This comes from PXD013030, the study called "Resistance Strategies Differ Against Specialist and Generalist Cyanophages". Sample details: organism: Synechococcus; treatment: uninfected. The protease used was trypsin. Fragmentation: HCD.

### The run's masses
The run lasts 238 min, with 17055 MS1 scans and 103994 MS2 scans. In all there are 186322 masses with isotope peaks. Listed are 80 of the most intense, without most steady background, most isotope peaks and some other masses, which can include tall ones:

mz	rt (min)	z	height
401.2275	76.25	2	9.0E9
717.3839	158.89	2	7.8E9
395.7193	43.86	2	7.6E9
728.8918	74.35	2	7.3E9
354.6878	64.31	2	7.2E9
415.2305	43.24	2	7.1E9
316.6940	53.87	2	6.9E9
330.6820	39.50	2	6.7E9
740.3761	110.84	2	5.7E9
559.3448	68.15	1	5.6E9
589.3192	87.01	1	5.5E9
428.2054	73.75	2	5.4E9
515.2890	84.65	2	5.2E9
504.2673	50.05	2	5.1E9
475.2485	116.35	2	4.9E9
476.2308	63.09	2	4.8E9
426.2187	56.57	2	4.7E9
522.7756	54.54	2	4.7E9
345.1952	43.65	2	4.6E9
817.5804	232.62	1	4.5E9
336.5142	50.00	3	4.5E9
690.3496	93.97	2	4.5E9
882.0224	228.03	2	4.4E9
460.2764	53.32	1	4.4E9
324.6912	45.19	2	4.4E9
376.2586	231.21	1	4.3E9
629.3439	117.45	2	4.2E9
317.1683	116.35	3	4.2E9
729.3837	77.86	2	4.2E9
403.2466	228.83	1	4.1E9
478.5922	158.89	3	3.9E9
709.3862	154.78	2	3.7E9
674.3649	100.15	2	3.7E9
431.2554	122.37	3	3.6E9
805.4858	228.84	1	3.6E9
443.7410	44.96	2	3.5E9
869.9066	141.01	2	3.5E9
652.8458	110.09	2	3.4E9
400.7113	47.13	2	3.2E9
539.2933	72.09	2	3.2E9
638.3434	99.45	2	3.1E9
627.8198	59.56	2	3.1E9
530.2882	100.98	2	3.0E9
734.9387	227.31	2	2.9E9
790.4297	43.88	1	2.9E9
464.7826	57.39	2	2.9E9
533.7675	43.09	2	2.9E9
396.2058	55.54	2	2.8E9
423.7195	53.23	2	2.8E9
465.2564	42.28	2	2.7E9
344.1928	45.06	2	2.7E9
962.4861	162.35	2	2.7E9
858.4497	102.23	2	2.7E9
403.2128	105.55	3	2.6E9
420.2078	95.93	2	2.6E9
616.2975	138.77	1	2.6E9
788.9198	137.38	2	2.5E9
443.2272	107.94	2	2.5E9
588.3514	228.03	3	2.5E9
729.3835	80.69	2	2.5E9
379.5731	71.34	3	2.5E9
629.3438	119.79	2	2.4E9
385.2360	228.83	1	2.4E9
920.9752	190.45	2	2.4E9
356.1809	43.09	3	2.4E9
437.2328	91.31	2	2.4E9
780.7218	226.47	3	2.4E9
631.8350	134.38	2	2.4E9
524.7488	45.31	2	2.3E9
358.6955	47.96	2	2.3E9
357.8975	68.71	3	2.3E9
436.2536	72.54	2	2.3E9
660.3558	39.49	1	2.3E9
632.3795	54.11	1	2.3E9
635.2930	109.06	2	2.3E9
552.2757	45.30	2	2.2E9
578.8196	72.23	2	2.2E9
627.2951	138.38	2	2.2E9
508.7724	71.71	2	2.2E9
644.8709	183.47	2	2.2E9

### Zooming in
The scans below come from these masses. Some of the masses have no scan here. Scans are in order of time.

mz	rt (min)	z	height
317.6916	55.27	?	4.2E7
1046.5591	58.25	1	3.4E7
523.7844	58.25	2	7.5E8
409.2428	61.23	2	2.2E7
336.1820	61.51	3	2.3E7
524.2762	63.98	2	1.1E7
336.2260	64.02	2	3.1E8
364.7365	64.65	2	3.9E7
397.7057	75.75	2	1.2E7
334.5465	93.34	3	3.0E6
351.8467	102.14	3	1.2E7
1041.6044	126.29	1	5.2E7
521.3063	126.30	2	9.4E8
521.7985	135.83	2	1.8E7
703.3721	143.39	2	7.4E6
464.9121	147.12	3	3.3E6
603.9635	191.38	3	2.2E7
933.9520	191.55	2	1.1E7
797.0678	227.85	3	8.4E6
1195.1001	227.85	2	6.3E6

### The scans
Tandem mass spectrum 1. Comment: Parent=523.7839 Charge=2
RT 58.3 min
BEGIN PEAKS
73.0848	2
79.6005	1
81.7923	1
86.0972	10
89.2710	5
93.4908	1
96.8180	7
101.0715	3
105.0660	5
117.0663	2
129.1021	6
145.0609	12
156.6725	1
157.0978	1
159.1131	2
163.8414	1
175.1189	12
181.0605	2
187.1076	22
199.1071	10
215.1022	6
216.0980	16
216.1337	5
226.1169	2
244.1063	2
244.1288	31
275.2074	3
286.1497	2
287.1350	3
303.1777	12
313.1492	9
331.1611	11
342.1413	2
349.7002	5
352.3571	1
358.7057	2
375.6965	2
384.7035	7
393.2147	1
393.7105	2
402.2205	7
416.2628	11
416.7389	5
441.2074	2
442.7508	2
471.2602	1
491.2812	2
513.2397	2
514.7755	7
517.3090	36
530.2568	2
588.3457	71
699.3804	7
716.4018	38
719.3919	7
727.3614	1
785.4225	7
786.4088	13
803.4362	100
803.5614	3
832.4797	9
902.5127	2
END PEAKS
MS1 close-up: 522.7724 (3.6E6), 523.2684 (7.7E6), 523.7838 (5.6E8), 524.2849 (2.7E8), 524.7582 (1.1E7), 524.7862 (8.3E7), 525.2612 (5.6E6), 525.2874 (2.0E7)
What it could be: {"SGVSQATLQR": "confident"}
Fragment assignments: {"immonium L/I": 86.0972, "immonium Q": 101.0715, "a2": 117.0663, "internal GV-CO": 129.1021, "b2": 145.0609, "internal GV": 157.0978, "internal VS-CO": 159.1131, "y1": 175.1189, "internal VS": 187.1076, "internal SQ": 216.0980, "a3": 216.1337, "b3-H2O": 226.1169, "b3": 244.1288, "y2-NH3": 286.1497, "internal SQA": 287.1350, "y2": 303.1777, "b4-H2O": 313.1492, "b4": 331.1611, "y6-H2O++": 349.7002, "y6++": 358.7057, "y7-H2O++": 393.2147, "y7-NH3++": 393.7105, "y7++": 402.2205, "y3": 416.2628, "b5-H2O": 441.2074, "y8-H2O++": 442.7508, "y9-H2O++": 471.2602, "p-H2O++": 514.7755, "y4": 517.3090, "b6": 530.2568, "y5": 588.3457, "y6-NH3": 699.3804, "y6": 716.4018, "b8-NH3": 727.3614, "y7-H2O": 785.4225, "y7-NH3": 786.4088, "y7": 803.4362, "y8": 902.5127}

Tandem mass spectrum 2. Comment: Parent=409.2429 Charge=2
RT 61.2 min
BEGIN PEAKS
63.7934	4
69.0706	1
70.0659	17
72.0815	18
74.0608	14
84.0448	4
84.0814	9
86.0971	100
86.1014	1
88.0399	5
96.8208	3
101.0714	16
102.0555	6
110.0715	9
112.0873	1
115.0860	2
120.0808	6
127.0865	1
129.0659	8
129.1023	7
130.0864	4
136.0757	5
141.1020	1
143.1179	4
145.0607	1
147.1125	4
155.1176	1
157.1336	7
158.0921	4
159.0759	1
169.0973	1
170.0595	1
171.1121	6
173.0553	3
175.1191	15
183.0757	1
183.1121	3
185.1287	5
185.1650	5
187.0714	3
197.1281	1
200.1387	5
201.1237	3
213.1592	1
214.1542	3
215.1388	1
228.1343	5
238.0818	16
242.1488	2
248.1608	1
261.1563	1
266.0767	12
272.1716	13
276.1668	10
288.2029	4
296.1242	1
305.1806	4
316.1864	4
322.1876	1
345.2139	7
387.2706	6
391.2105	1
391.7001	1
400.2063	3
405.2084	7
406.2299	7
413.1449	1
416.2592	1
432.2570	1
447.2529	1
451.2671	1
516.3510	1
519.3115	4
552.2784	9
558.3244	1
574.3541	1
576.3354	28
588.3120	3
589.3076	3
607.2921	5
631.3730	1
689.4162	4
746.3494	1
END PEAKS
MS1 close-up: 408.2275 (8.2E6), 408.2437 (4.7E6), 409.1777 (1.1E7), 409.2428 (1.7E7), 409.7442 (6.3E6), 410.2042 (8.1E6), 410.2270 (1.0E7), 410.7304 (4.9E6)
What it could be: {"GAIGLTGTK": "confident"}
Fragment assignments: {"immonium T": 74.0608, "immonium K-NH3": 84.0814, "immonium L/I": 86.0971, "a2": 101.0714, "b2": 129.0659, "y1-H2O": 129.1023, "y1-NH3": 130.0864, "y1": 147.1125, "a3": 214.1542, "b3": 242.1488, "y2": 248.1608, "y3": 305.1806, "y7++": 345.2139, "y4": 406.2299, "y5": 519.3115, "y6-H2O": 558.3244, "y6": 576.3354, "y7": 689.4162}

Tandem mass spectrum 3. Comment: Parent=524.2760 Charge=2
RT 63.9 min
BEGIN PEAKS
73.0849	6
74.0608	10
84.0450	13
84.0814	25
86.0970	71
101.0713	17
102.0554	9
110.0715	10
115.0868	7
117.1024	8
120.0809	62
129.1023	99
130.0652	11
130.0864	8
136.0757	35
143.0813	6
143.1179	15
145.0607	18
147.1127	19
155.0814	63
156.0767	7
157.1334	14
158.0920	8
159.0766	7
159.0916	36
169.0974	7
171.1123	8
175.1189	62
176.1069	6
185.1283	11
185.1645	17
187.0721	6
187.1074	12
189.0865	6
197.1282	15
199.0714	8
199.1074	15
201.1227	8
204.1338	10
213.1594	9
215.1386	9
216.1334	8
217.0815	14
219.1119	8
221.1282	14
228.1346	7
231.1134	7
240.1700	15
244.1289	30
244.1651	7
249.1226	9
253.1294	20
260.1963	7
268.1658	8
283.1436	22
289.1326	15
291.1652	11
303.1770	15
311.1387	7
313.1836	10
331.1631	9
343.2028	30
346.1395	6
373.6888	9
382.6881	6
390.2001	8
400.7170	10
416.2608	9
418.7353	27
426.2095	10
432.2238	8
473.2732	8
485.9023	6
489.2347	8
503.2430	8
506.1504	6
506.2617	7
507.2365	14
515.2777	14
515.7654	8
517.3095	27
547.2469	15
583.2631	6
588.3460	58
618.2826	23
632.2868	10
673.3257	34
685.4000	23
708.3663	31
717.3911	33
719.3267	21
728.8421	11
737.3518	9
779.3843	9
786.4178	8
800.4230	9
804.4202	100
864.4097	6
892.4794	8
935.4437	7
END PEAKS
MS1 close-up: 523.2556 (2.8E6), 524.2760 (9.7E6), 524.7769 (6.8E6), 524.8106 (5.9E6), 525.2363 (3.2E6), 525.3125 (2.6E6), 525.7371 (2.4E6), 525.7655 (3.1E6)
Compared with scan 1, this peptide measures about 0.98 Da heavier. Recurring here: that scan's b2, b3, b4, y1, y2, y3, y4 and y5. Shifted by that mass: scan 1's y6 to 717.3911, y7 to 804.4202.
What it could be: {"SGVSQ[+0.9840]ATLQR": "confident"}
Fragment assignments: {"immonium T": 74.0608, "immonium Q-NH3": 84.0450, "immonium L/I": 86.0970, "immonium Q": 101.0713, "b2": 145.0607, "y1-NH3": 158.0920, "y1": 175.1189, "a3": 216.1334, "b3": 244.1289, "y2": 303.1770, "b4": 331.1631, "y3": 416.2608, "p-NH3++": 515.7654, "y4": 517.3095, "y5": 588.3460, "b7": 632.2868, "y6": 717.3911, "y7": 804.4202}

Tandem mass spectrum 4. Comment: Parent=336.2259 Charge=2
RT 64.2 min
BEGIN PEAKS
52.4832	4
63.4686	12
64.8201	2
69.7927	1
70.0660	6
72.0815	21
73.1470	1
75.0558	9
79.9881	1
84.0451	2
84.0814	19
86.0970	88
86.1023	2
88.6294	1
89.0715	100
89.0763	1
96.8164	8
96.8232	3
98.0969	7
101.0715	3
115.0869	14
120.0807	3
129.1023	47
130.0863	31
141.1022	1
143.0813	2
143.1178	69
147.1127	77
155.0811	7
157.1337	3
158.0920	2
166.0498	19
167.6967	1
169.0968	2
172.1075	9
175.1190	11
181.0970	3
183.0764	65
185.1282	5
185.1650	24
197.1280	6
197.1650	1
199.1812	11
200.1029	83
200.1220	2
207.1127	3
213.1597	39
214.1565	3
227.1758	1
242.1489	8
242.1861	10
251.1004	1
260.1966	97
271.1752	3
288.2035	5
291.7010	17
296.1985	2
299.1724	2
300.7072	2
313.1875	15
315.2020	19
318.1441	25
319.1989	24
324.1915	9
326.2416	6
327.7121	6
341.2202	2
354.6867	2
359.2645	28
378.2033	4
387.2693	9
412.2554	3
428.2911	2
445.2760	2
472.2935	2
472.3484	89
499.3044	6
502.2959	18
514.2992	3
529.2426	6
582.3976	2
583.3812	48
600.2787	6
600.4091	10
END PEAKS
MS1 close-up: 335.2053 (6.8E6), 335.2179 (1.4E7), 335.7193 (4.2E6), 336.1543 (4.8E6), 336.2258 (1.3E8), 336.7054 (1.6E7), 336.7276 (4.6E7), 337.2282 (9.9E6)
What it could be: {"AAVAVLK": "likely", "ALGVALK": "unlikely"}
The fragments do not clearly separate these candidates.
Fragment assignments (first sequence): {"immonium V": 72.0815, "immonium K-NH3": 84.0814, "immonium L/I": 86.0970, "a2": 115.0869, "y1-H2O": 129.1023, "y1-NH3": 130.0863, "b2": 143.0813, "y1": 147.1127, "a3": 214.1565, "b3": 242.1489, "y2-H2O": 242.1861, "y2": 260.1966, "y6++": 300.7072, "b4": 313.1875, "p-NH3++": 327.7121, "internal AVAV": 341.2202, "y3": 359.2645, "b5": 412.2554, "y6-NH3": 583.3812, "y6": 600.4091}

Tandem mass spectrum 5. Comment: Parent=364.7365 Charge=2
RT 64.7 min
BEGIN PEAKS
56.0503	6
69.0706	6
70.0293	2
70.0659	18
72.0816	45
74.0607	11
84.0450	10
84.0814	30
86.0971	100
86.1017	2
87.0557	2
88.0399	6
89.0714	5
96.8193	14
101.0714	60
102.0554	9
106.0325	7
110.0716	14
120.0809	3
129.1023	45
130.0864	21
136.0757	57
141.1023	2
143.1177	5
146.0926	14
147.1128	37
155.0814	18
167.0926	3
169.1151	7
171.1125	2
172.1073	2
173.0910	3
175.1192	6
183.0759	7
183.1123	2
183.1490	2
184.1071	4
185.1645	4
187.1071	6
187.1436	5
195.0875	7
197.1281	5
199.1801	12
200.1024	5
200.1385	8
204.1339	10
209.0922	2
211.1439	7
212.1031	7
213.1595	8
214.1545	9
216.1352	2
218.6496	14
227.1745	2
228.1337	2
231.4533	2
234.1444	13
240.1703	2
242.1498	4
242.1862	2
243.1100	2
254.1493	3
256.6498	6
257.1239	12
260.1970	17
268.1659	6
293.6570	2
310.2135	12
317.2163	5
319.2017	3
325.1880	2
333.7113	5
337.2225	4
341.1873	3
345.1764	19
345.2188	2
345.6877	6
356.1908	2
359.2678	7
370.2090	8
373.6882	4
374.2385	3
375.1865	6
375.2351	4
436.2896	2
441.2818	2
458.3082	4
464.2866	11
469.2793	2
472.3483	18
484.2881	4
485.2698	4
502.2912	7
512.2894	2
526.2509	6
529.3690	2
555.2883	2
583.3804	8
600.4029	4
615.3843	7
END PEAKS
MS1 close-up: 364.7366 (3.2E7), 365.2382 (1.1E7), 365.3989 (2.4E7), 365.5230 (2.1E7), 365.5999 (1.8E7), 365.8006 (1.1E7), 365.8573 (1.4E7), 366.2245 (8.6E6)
What it could be: {"[+57.0215]-AAVAVLK": "possible"}
Fragment assignments: {"immonium V": 72.0816, "immonium K-NH3": 84.0814, "immonium L/I": 86.0971, "a1": 101.0714, "y1-H2O": 129.1023, "y1-NH3": 130.0864, "y1": 147.1128, "a2": 172.1073, "b2": 200.1024, "internal AVA": 242.1498, "y2-H2O": 242.1862, "y2": 260.1970, "y3": 359.2678, "b4": 370.2090, "a5": 441.2818, "b5": 469.2793, "y5": 529.3690, "y6-NH3": 583.3804, "y6": 600.4029}

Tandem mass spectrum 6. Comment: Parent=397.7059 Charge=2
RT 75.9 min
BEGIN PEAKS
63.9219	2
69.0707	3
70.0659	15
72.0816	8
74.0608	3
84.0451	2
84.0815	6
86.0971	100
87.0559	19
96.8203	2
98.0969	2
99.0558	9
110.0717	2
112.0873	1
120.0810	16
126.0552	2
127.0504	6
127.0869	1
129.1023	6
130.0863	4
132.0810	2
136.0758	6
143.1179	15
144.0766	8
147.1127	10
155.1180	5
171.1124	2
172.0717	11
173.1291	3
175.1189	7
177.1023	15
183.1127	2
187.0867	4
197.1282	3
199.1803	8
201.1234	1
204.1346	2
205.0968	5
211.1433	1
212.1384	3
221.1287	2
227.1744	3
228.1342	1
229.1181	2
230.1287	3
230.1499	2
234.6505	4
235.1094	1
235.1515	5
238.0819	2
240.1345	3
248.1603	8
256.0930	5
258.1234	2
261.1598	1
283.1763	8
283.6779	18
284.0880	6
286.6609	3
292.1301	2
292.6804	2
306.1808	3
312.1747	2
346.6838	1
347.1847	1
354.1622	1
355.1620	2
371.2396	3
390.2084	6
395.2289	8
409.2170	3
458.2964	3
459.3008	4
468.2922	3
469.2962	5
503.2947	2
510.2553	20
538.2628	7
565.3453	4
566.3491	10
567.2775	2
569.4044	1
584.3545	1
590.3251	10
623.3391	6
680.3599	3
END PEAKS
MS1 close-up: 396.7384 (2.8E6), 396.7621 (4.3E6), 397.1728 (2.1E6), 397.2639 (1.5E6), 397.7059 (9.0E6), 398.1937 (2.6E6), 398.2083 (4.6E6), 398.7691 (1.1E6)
What it could be: {"[+57.0215]-GGLDFTK": "probable"}
Fragment assignments: {"immonium T": 74.0608, "immonium K-NH3": 84.0815, "immonium L/I": 86.0971, "a1": 87.0559, "immonium F": 120.0810, "y1-H2O": 129.1023, "y1-NH3": 130.0863, "internal GL-CO": 143.1179, "a2": 144.0766, "y1": 147.1127, "internal GL": 171.1124, "b2": 172.0717, "internal LD-CO": 201.1234, "internal LD": 229.1181, "y2-H2O": 230.1499, "y2": 248.1603, "y5++": 312.1747, "y3": 395.2289, "y4": 510.2553, "y5": 623.3391, "y6": 680.3599}

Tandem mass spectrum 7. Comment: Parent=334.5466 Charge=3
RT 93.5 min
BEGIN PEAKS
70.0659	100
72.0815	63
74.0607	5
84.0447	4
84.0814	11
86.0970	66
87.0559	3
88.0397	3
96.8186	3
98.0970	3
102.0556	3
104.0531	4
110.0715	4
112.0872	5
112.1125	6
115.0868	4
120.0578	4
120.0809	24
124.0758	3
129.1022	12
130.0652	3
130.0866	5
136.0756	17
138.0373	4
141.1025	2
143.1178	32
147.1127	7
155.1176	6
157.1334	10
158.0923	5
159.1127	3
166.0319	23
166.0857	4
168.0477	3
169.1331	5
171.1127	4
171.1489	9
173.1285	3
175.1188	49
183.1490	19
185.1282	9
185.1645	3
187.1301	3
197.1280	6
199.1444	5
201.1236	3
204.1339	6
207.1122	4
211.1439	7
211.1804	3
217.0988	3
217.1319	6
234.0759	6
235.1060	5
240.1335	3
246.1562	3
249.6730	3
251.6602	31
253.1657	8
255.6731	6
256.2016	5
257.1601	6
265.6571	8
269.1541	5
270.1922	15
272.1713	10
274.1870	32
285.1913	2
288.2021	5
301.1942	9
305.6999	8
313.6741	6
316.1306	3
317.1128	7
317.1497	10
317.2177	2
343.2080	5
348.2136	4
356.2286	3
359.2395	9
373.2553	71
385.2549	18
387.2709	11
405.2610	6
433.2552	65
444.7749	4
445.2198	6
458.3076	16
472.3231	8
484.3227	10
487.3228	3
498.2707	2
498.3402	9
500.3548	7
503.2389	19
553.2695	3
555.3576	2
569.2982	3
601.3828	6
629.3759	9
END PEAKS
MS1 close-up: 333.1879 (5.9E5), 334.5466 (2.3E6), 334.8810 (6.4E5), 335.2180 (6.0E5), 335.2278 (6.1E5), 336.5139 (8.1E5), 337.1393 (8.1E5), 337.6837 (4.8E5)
What it could be: {"IRYPVVVR": "confident"}
Fragment assignments: {"immonium P": 70.0659, "immonium V": 72.0815, "immonium L/I": 86.0970, "immonium R-NH3": 112.0872, "immonium Y": 136.0756, "y1-NH3": 158.0923, "internal PV-CO": 169.1331, "internal VV-CO": 171.1489, "y1": 175.1188, "y3++": 187.1301, "internal PV": 197.1280, "internal VV": 199.1444, "b3++": 217.1319, "b2-NH3": 253.1657, "y2-NH3": 257.1601, "b4++": 265.6571, "b2": 270.1922, "y2": 274.1870, "y5++": 285.1913, "y3-NH3": 356.2286, "y3": 373.2553, "a3": 405.2610, "b3": 433.2552, "y7++": 444.7749, "y4": 472.3231, "a5": 601.3828, "b5": 629.3759}

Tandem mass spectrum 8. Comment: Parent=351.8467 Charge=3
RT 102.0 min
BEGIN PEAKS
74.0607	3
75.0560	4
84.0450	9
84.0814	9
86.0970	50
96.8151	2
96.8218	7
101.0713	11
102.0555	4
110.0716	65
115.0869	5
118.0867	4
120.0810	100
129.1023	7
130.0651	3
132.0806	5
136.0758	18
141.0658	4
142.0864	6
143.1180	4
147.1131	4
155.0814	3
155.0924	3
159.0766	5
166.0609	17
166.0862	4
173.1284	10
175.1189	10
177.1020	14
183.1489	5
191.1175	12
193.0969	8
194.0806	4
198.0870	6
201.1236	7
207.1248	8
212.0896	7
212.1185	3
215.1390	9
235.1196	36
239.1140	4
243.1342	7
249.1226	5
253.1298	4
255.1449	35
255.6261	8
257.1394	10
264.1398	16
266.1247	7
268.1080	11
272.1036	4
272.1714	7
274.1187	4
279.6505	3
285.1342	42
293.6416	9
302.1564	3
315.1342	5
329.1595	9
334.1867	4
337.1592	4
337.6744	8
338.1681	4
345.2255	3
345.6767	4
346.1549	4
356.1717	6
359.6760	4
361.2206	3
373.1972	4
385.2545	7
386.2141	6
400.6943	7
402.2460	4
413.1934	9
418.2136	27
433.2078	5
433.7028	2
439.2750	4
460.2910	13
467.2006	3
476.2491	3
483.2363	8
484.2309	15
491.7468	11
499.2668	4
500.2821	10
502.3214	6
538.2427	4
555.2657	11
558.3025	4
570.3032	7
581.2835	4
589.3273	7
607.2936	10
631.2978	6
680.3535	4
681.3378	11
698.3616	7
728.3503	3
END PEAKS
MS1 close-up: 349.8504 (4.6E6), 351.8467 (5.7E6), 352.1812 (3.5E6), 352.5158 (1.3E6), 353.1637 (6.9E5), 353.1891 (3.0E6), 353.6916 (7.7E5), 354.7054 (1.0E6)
What it could be: {"AFHQAFPHV": "confident"}
Fragment assignments: {"immonium Q-NH3": 84.0450, "immonium Q": 101.0713, "immonium H": 110.0716, "y1": 118.0867, "immonium F": 120.0810, "a2": 191.1175, "y2": 255.1449, "y3-H2O": 334.1867, "internal HQA": 337.1592, "b3": 356.1717, "internal FHQ": 413.1934, "y7++": 418.2136, "b4-NH3": 467.2006, "y8-NH3++": 483.2363, "b4": 484.2309, "y8++": 491.7468, "y4": 499.2668, "b5-NH3": 538.2427, "b5": 555.2657, "y5": 570.3032, "y6-NH3": 681.3378, "y6": 698.3616}

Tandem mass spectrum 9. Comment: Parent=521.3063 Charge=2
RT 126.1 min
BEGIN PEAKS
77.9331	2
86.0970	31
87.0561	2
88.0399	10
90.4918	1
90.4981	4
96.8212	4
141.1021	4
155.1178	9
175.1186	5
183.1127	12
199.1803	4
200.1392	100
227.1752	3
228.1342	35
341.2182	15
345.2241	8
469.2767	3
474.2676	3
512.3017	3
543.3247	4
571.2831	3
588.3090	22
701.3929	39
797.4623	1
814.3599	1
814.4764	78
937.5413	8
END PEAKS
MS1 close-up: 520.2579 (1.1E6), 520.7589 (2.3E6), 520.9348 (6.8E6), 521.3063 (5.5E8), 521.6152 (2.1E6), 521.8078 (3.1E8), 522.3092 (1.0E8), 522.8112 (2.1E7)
What it could be: {"NILLNEGLR": "confident"}
Fragment assignments: {"immonium L/I": 86.0970, "a1": 87.0561, "y1": 175.1186, "internal IL-CO": 199.1803, "a2": 200.1392, "internal IL": 227.1752, "b2": 228.1342, "b3": 341.2182, "y3": 345.2241, "y4": 474.2676, "p-H2O++": 512.3017, "y5-NH3": 571.2831, "y5": 588.3090, "y6": 701.3929, "y7": 814.4764}

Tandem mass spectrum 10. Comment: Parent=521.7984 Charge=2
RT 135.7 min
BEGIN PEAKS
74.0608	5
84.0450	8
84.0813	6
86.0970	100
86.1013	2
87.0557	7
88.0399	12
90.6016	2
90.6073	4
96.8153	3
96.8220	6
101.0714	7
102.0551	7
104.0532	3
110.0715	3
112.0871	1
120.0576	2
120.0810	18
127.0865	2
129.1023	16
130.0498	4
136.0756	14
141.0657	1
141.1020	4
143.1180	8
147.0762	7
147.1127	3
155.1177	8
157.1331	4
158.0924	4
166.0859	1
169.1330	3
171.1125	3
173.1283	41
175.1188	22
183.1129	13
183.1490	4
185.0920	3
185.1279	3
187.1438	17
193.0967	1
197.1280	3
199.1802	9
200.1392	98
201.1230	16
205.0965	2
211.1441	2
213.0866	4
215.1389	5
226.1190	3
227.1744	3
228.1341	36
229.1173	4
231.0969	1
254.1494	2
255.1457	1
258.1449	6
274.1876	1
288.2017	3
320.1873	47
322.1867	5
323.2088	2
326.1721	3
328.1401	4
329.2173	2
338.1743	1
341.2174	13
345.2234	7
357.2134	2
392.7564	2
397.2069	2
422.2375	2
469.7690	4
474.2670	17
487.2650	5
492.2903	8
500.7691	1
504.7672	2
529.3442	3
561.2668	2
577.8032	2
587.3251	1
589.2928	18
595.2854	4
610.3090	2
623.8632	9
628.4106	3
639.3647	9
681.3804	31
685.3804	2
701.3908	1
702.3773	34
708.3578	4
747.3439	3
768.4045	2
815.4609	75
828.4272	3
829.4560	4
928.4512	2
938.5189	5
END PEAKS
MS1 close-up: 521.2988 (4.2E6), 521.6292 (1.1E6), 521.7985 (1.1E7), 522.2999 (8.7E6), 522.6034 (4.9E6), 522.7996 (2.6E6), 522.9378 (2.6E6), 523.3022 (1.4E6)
Relative to scan 9, this peptide measures about 0.98 Da heavier. Recurring here: scan 9's b2, b3, y1, y3 and y4. Shifted by that mass: that scan's y5 to 589.2928, y6 to 702.3773, y7 to 815.4609.
What it could be: {"NILLN[+0.9840]EGLR": "confident"}
Fragment assignments: {"immonium E-H2O": 84.0450, "immonium L/I": 86.0970, "a1": 87.0557, "immonium E": 102.0551, "immonium R-NH3": 112.0871, "internal GL-CO": 143.1180, "y1-NH3": 158.0924, "internal GL": 171.1125, "y1": 175.1188, "internal IL-CO": 199.1802, "a2": 200.1392, "internal LN[+0.9840]-CO": 201.1230, "internal IL": 227.1744, "b2": 228.1341, "internal LN[+0.9840]": 229.1173, "y2": 288.2017, "b3-H2O": 323.2088, "b3": 341.2174, "y3": 345.2234, "y4": 474.2670, "y5": 589.2928, "y6": 702.3773, "y7": 815.4609}

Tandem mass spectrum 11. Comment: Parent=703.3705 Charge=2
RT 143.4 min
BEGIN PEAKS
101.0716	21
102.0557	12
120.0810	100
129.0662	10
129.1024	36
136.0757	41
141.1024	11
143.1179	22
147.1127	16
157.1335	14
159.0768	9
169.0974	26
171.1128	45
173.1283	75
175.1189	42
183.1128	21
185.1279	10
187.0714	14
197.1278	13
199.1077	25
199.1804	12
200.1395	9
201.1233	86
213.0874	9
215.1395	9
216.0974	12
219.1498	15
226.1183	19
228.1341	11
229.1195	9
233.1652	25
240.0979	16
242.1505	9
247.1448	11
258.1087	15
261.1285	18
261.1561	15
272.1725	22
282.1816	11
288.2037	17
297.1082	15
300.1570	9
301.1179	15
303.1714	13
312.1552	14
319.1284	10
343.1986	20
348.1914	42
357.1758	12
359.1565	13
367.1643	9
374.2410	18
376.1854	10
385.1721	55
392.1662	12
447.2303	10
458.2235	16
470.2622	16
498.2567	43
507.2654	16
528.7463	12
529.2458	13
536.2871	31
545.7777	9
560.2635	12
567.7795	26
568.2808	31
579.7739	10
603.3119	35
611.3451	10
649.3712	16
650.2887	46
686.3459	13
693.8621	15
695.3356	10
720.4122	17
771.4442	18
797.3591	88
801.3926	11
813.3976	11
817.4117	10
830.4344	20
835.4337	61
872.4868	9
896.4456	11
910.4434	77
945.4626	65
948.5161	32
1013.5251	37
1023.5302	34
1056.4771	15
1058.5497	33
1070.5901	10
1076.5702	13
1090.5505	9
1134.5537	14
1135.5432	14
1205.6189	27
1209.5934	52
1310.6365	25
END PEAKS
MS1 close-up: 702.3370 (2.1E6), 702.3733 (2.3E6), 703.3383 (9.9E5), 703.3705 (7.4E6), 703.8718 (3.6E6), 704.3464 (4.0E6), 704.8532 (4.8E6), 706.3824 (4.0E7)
What it could be: {"VTEQIDAITM[+15.9949]LR": "confident"}
Fragment assignments: {"immonium Q": 101.0716, "immonium E": 102.0557, "a2": 173.1283, "y1": 175.1189, "b2-H2O": 183.1128, "b2": 201.1233, "y2": 288.2037, "internal IDA": 300.1570, "b3-H2O": 312.1552, "internal QID": 357.1758, "internal TEQ": 359.1565, "b4": 458.2235, "y4": 536.2871, "y10++": 603.3119, "y5": 649.3712, "y6": 720.4122, "y7": 835.4337, "y8": 948.5161, "y9": 1076.5702, "y10": 1205.6189}

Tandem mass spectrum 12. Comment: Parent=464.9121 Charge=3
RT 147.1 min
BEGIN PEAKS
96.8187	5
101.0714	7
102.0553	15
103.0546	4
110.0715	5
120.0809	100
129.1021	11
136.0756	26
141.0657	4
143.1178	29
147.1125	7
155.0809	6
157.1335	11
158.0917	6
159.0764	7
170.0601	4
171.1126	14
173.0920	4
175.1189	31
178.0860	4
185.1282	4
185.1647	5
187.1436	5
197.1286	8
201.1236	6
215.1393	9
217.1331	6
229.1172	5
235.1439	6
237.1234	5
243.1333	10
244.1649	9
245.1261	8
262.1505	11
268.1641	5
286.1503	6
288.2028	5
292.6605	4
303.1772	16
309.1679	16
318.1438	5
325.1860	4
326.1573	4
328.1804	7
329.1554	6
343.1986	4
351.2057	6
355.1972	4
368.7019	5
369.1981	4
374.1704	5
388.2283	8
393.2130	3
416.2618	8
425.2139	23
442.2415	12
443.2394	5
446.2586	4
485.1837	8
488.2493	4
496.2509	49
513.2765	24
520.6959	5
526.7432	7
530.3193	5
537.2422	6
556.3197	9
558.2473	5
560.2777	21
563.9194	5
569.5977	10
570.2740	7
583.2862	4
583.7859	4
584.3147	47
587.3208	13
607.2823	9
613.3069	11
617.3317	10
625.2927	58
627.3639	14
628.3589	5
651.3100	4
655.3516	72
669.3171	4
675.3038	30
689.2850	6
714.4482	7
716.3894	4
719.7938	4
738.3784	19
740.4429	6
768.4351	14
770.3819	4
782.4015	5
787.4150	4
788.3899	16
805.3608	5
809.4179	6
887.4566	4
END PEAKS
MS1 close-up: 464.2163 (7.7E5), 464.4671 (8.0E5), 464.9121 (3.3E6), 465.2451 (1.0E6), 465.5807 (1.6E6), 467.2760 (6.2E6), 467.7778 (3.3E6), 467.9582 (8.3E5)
What it could be: {"RGDIAAALEAYSR": "confident"}
Fragment assignments: {"immonium E": 102.0553, "immonium Y": 136.0756, "y1-NH3": 158.0917, "y1": 175.1189, "y2-NH3": 245.1261, "y2": 262.1505, "b6++": 292.6605, "b7++": 328.1804, "b3": 329.1554, "y3": 425.2139, "b4": 442.2415, "y4": 496.2509, "b5": 513.2765, "a6": 556.3197, "b6": 584.3147, "y5-H2O": 607.2823, "y5": 625.2927, "b7": 655.3516, "y6": 738.3784, "a8": 740.4429, "b8": 768.4351, "y7": 809.4179}

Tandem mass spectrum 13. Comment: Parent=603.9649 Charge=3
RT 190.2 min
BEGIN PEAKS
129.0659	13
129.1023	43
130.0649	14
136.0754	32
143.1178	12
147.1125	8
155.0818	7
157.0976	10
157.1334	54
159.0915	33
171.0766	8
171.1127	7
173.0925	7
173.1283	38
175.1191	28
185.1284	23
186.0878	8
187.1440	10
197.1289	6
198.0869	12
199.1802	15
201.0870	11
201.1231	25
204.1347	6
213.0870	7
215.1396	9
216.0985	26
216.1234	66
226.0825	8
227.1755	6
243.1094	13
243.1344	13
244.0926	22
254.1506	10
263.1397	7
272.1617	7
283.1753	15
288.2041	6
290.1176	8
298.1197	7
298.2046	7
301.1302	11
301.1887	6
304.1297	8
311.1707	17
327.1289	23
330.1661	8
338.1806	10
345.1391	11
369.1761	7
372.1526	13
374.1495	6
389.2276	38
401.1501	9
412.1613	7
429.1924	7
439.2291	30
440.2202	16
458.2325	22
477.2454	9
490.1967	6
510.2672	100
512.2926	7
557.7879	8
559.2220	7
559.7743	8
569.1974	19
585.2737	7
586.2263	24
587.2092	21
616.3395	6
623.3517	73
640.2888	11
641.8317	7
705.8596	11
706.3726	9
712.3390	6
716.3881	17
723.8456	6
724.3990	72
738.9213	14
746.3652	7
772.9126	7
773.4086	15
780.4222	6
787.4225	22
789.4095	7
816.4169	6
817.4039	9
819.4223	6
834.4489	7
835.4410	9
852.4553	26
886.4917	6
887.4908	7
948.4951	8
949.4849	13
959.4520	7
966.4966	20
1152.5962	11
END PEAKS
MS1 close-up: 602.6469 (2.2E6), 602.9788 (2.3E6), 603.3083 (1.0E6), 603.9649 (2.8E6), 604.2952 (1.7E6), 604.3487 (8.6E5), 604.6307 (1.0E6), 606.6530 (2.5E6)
What it could be: {"GASLEAEWNQTLATYR": "confident"}
Fragment assignments: {"b2": 129.0659, "immonium Y": 136.0754, "immonium W": 159.0915, "y1": 175.1191, "b3-H2O": 198.0869, "b3": 216.0985, "internal ASL-H2O": 254.1506, "internal ASL": 272.1617, "b4-H2O": 311.1707, "internal SLE": 330.1661, "y2": 338.1806, "y3": 439.2291, "b5-H2O": 440.2202, "b5": 458.2325, "y4": 510.2672, "y5": 623.3517, "b7-H2O": 640.2888, "y6": 724.3990, "y7-H2O": 834.4489, "y7-NH3": 835.4410, "y7": 852.4553, "y8-H2O": 948.4951, "y8-NH3": 949.4849, "y8": 966.4966, "y9": 1152.5962}

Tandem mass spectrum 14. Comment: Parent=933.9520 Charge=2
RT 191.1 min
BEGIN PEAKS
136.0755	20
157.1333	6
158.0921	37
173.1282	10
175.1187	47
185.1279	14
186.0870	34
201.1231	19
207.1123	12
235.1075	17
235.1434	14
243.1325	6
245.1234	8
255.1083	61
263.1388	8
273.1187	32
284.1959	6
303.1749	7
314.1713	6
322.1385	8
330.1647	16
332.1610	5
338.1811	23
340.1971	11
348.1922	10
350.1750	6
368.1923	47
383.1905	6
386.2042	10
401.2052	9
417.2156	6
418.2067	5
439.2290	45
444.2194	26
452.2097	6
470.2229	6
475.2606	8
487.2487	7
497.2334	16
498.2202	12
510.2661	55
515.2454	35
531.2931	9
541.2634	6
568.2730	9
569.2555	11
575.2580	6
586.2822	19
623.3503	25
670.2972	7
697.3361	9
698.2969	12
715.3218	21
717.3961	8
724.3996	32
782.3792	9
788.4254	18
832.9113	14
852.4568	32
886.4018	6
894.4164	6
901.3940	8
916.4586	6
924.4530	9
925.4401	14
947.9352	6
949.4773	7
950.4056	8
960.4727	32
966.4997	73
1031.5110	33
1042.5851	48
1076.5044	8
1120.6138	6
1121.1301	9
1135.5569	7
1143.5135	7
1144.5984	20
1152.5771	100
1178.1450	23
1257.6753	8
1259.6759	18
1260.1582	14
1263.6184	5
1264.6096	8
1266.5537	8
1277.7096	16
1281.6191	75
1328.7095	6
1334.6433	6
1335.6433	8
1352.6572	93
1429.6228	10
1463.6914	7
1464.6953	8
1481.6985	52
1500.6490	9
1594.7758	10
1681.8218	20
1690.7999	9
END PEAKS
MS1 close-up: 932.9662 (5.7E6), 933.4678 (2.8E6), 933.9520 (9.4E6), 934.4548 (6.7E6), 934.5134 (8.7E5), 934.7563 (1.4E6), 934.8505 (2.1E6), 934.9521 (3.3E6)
What it could be: {"[+57.0215]-GASLEAEWNQTLATYR": "unlikely"}
Fragment assignments: {"immonium Y": 136.0755, "internal LA-CO": 157.1333, "a2": 158.0921, "internal SL-CO": 173.1282, "y1": 175.1187, "internal LA": 185.1279, "b2": 186.0870, "internal SL": 201.1231, "internal LE": 243.1325, "a3": 245.1234, "b3-H2O": 255.1083, "b3": 273.1187, "internal LEA": 314.1713, "internal SLE": 330.1647, "y2": 338.1811, "b4-H2O": 368.1923, "b4": 386.2042, "internal ASLE": 401.2052, "y3": 439.2290, "a5": 487.2487, "b5-H2O": 497.2334, "y4": 510.2661, "b5": 515.2454, "b6-H2O": 568.2730, "b6": 586.2822, "y5": 623.3503, "b7": 715.3218, "y6": 724.3996, "y7": 852.4568, "p-NH3++": 925.4401, "y8-NH3": 949.4773, "y8": 966.4997, "y9-NH3": 1135.5569, "b10": 1143.5135, "y9": 1152.5771, "y10-H2O": 1263.6184, "y10": 1281.6191, "y11-H2O": 1334.6433, "y11-H2O 13C": 1335.6433, "y11": 1352.6572, "y12-H2O": 1463.6914, "y12-H2O 13C": 1464.6953, "y12": 1481.6985, "y13": 1594.7758, "y14": 1681.8218}

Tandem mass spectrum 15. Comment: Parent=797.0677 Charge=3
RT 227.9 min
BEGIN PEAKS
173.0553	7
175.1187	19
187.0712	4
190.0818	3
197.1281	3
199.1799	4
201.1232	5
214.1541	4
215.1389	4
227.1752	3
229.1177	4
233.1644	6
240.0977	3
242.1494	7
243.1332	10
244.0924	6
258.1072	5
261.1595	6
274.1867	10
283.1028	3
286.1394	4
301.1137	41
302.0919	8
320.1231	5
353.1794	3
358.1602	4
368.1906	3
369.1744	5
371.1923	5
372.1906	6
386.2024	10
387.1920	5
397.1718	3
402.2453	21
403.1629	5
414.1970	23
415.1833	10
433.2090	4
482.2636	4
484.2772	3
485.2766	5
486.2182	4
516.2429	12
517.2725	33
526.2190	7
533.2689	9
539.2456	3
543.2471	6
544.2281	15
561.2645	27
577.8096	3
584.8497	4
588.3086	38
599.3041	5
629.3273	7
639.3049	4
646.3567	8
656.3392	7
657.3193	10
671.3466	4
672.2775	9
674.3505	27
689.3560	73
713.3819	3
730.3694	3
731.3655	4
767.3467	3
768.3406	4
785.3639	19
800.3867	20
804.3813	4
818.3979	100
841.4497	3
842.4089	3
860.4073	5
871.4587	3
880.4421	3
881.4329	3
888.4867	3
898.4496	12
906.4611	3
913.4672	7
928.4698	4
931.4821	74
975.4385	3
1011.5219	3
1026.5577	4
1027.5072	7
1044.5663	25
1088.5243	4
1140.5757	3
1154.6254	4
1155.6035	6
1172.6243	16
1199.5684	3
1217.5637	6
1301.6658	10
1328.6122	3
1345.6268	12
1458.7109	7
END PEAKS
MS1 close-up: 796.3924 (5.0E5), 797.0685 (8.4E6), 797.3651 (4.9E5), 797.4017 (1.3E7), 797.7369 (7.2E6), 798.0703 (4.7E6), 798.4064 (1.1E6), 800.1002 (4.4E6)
What it could be: {"GDQLFIGEDLEQLLETADQVR": "confident"}
Fragment assignments: {"b2": 173.0553, "y1": 175.1187, "internal GE": 187.0712, "internal LL-CO": 199.1799, "internal DL-CO": 201.1232, "internal QL-CO": 214.1541, "internal LE-CO": 215.1389, "internal LL": 227.1752, "internal DL": 229.1177, "internal LF-CO": 233.1644, "internal EQ-H2O": 240.0977, "internal QL": 242.1494, "internal LE": 243.1332, "internal DQ": 244.0924, "internal EQ": 258.1072, "internal LF": 261.1595, "y2": 274.1867, "b3-H2O": 283.1028, "b3": 301.1137, "internal LEQ-H2O": 353.1794, "internal EDL": 358.1602, "internal LEQ": 371.1923, "a4": 386.2024, "b4-NH3": 397.1718, "y3": 402.2453, "b4": 414.1970, "internal IGED": 415.1833, "internal LEQL": 484.2772, "internal DLEQ": 486.2182, "y4": 517.2725, "a5": 533.2689, "b5": 561.2645, "y10-H2O++": 577.8096, "y5": 588.3086, "a6": 646.3567, "b6-H2O": 656.3392, "b6-NH3": 657.3193, "y6-H2O": 671.3466, "b6": 674.3505, "y6": 689.3560, "b7": 731.3655, "y7-H2O": 800.3867, "y7": 818.3979, "b8-H2O": 842.4089, "b8": 860.4073, "y16-NH3++": 906.4611, "y8-H2O": 913.4672, "y8": 931.4821, "b9": 975.4385, "y9-H2O": 1026.5577, "y9": 1044.5663, "b10": 1088.5243, "y10-NH3": 1155.6035, "y10": 1172.6243, "b11": 1217.5637, "y11": 1301.6658, "b12": 1345.6268, "b13": 1458.7109}

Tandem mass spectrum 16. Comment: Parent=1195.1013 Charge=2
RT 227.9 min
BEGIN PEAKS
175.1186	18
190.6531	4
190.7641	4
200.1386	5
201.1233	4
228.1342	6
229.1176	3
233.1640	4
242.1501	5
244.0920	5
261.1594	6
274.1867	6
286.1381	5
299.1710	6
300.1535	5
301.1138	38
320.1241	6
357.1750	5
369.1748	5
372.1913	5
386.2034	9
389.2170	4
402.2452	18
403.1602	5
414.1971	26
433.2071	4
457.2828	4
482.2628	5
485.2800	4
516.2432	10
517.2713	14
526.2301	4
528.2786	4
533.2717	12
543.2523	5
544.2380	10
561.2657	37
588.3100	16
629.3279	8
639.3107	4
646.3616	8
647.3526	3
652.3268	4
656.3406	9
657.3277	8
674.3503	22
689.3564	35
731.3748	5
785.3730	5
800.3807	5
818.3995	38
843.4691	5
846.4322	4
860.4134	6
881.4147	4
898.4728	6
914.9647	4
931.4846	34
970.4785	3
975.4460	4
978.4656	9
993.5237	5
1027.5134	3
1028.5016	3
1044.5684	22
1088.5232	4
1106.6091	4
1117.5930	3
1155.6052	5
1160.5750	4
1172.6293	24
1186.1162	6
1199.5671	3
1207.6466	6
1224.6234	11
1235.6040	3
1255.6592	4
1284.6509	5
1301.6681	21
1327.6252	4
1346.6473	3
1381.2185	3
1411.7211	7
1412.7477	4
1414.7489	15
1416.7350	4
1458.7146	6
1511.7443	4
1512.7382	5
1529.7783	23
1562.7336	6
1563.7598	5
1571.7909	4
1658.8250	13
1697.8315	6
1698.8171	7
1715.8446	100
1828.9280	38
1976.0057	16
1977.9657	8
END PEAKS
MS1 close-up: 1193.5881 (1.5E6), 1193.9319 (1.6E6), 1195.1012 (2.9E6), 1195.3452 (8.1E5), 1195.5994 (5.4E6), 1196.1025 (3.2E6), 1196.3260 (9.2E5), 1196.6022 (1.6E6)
The same neutral mass as scan 15, in a different charge state and at about the same time. Shared peaks include that scan's y4, y5, y6, y7, y8, y9, y10 and y11.
What it could be: {"GDQLFIGEDLEQLLETADQVR": "confident"}
Fragment assignments: {"y1": 175.1186, "internal QV-CO": 200.1386, "internal DL-CO": 201.1233, "internal QV": 228.1342, "internal DL": 229.1176, "internal LF-CO": 233.1640, "internal QL": 242.1501, "internal DQ": 244.0920, "internal LF": 261.1594, "y2": 274.1867, "internal IGE": 300.1535, "b3": 301.1138, "internal DQL": 357.1750, "a4": 386.2034, "internal QLF": 389.2170, "y3": 402.2452, "b4": 414.1971, "y4": 517.2713, "a5": 533.2717, "b5-H2O": 543.2523, "b5-NH3": 544.2380, "b5": 561.2657, "y5": 588.3100, "b6-H2O": 656.3406, "b6-NH3": 657.3277, "b6": 674.3503, "y6": 689.3564, "b7": 731.3748, "y7": 818.3995, "b8": 860.4134, "y16++": 914.9647, "y8": 931.4846, "b9": 975.4460, "y9": 1044.5684, "b10": 1088.5232, "y10-NH3": 1155.6052, "y10": 1172.6293, "b11-H2O": 1199.5671, "y11-NH3": 1284.6509, "y11": 1301.6681, "b12-H2O": 1327.6252, "y12": 1414.7489, "b13": 1458.7146, "y13": 1529.7783, "b14": 1571.7909, "y14": 1658.8250, "y15-H2O": 1697.8315, "y15-NH3": 1698.8171, "y15": 1715.8446, "y16": 1828.9280, "y17": 1976.0057}

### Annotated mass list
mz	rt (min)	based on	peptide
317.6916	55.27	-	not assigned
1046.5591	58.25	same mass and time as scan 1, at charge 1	SGVSQATLQR
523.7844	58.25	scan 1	SGVSQATLQR
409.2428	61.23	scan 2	GAIGLTGTK
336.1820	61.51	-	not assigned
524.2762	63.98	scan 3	SGVSQ[+0.9840]ATLQR
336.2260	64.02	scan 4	AAVAVLK (uncertain)
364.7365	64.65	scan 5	[+57.0215]-AAVAVLK (only a guess)
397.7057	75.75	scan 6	[+57.0215]-GGLDFTK
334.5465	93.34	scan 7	IRYPVVVR
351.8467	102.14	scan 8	AFHQAFPHV
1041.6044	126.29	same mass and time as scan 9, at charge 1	NILLNEGLR
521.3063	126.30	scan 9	NILLNEGLR
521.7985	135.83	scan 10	NILLN[+0.9840]EGLR
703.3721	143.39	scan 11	VTEQIDAITM[+15.9949]LR
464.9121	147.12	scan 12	RGDIAAALEAYSR
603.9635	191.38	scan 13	GASLEAEWNQTLATYR
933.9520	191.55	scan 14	[+57.0215]-GASLEAEWNQTLATYR (only a guess)
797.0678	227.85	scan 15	GDQLFIGEDLEQLLETADQVR
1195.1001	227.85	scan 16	GDQLFIGEDLEQLLETADQVR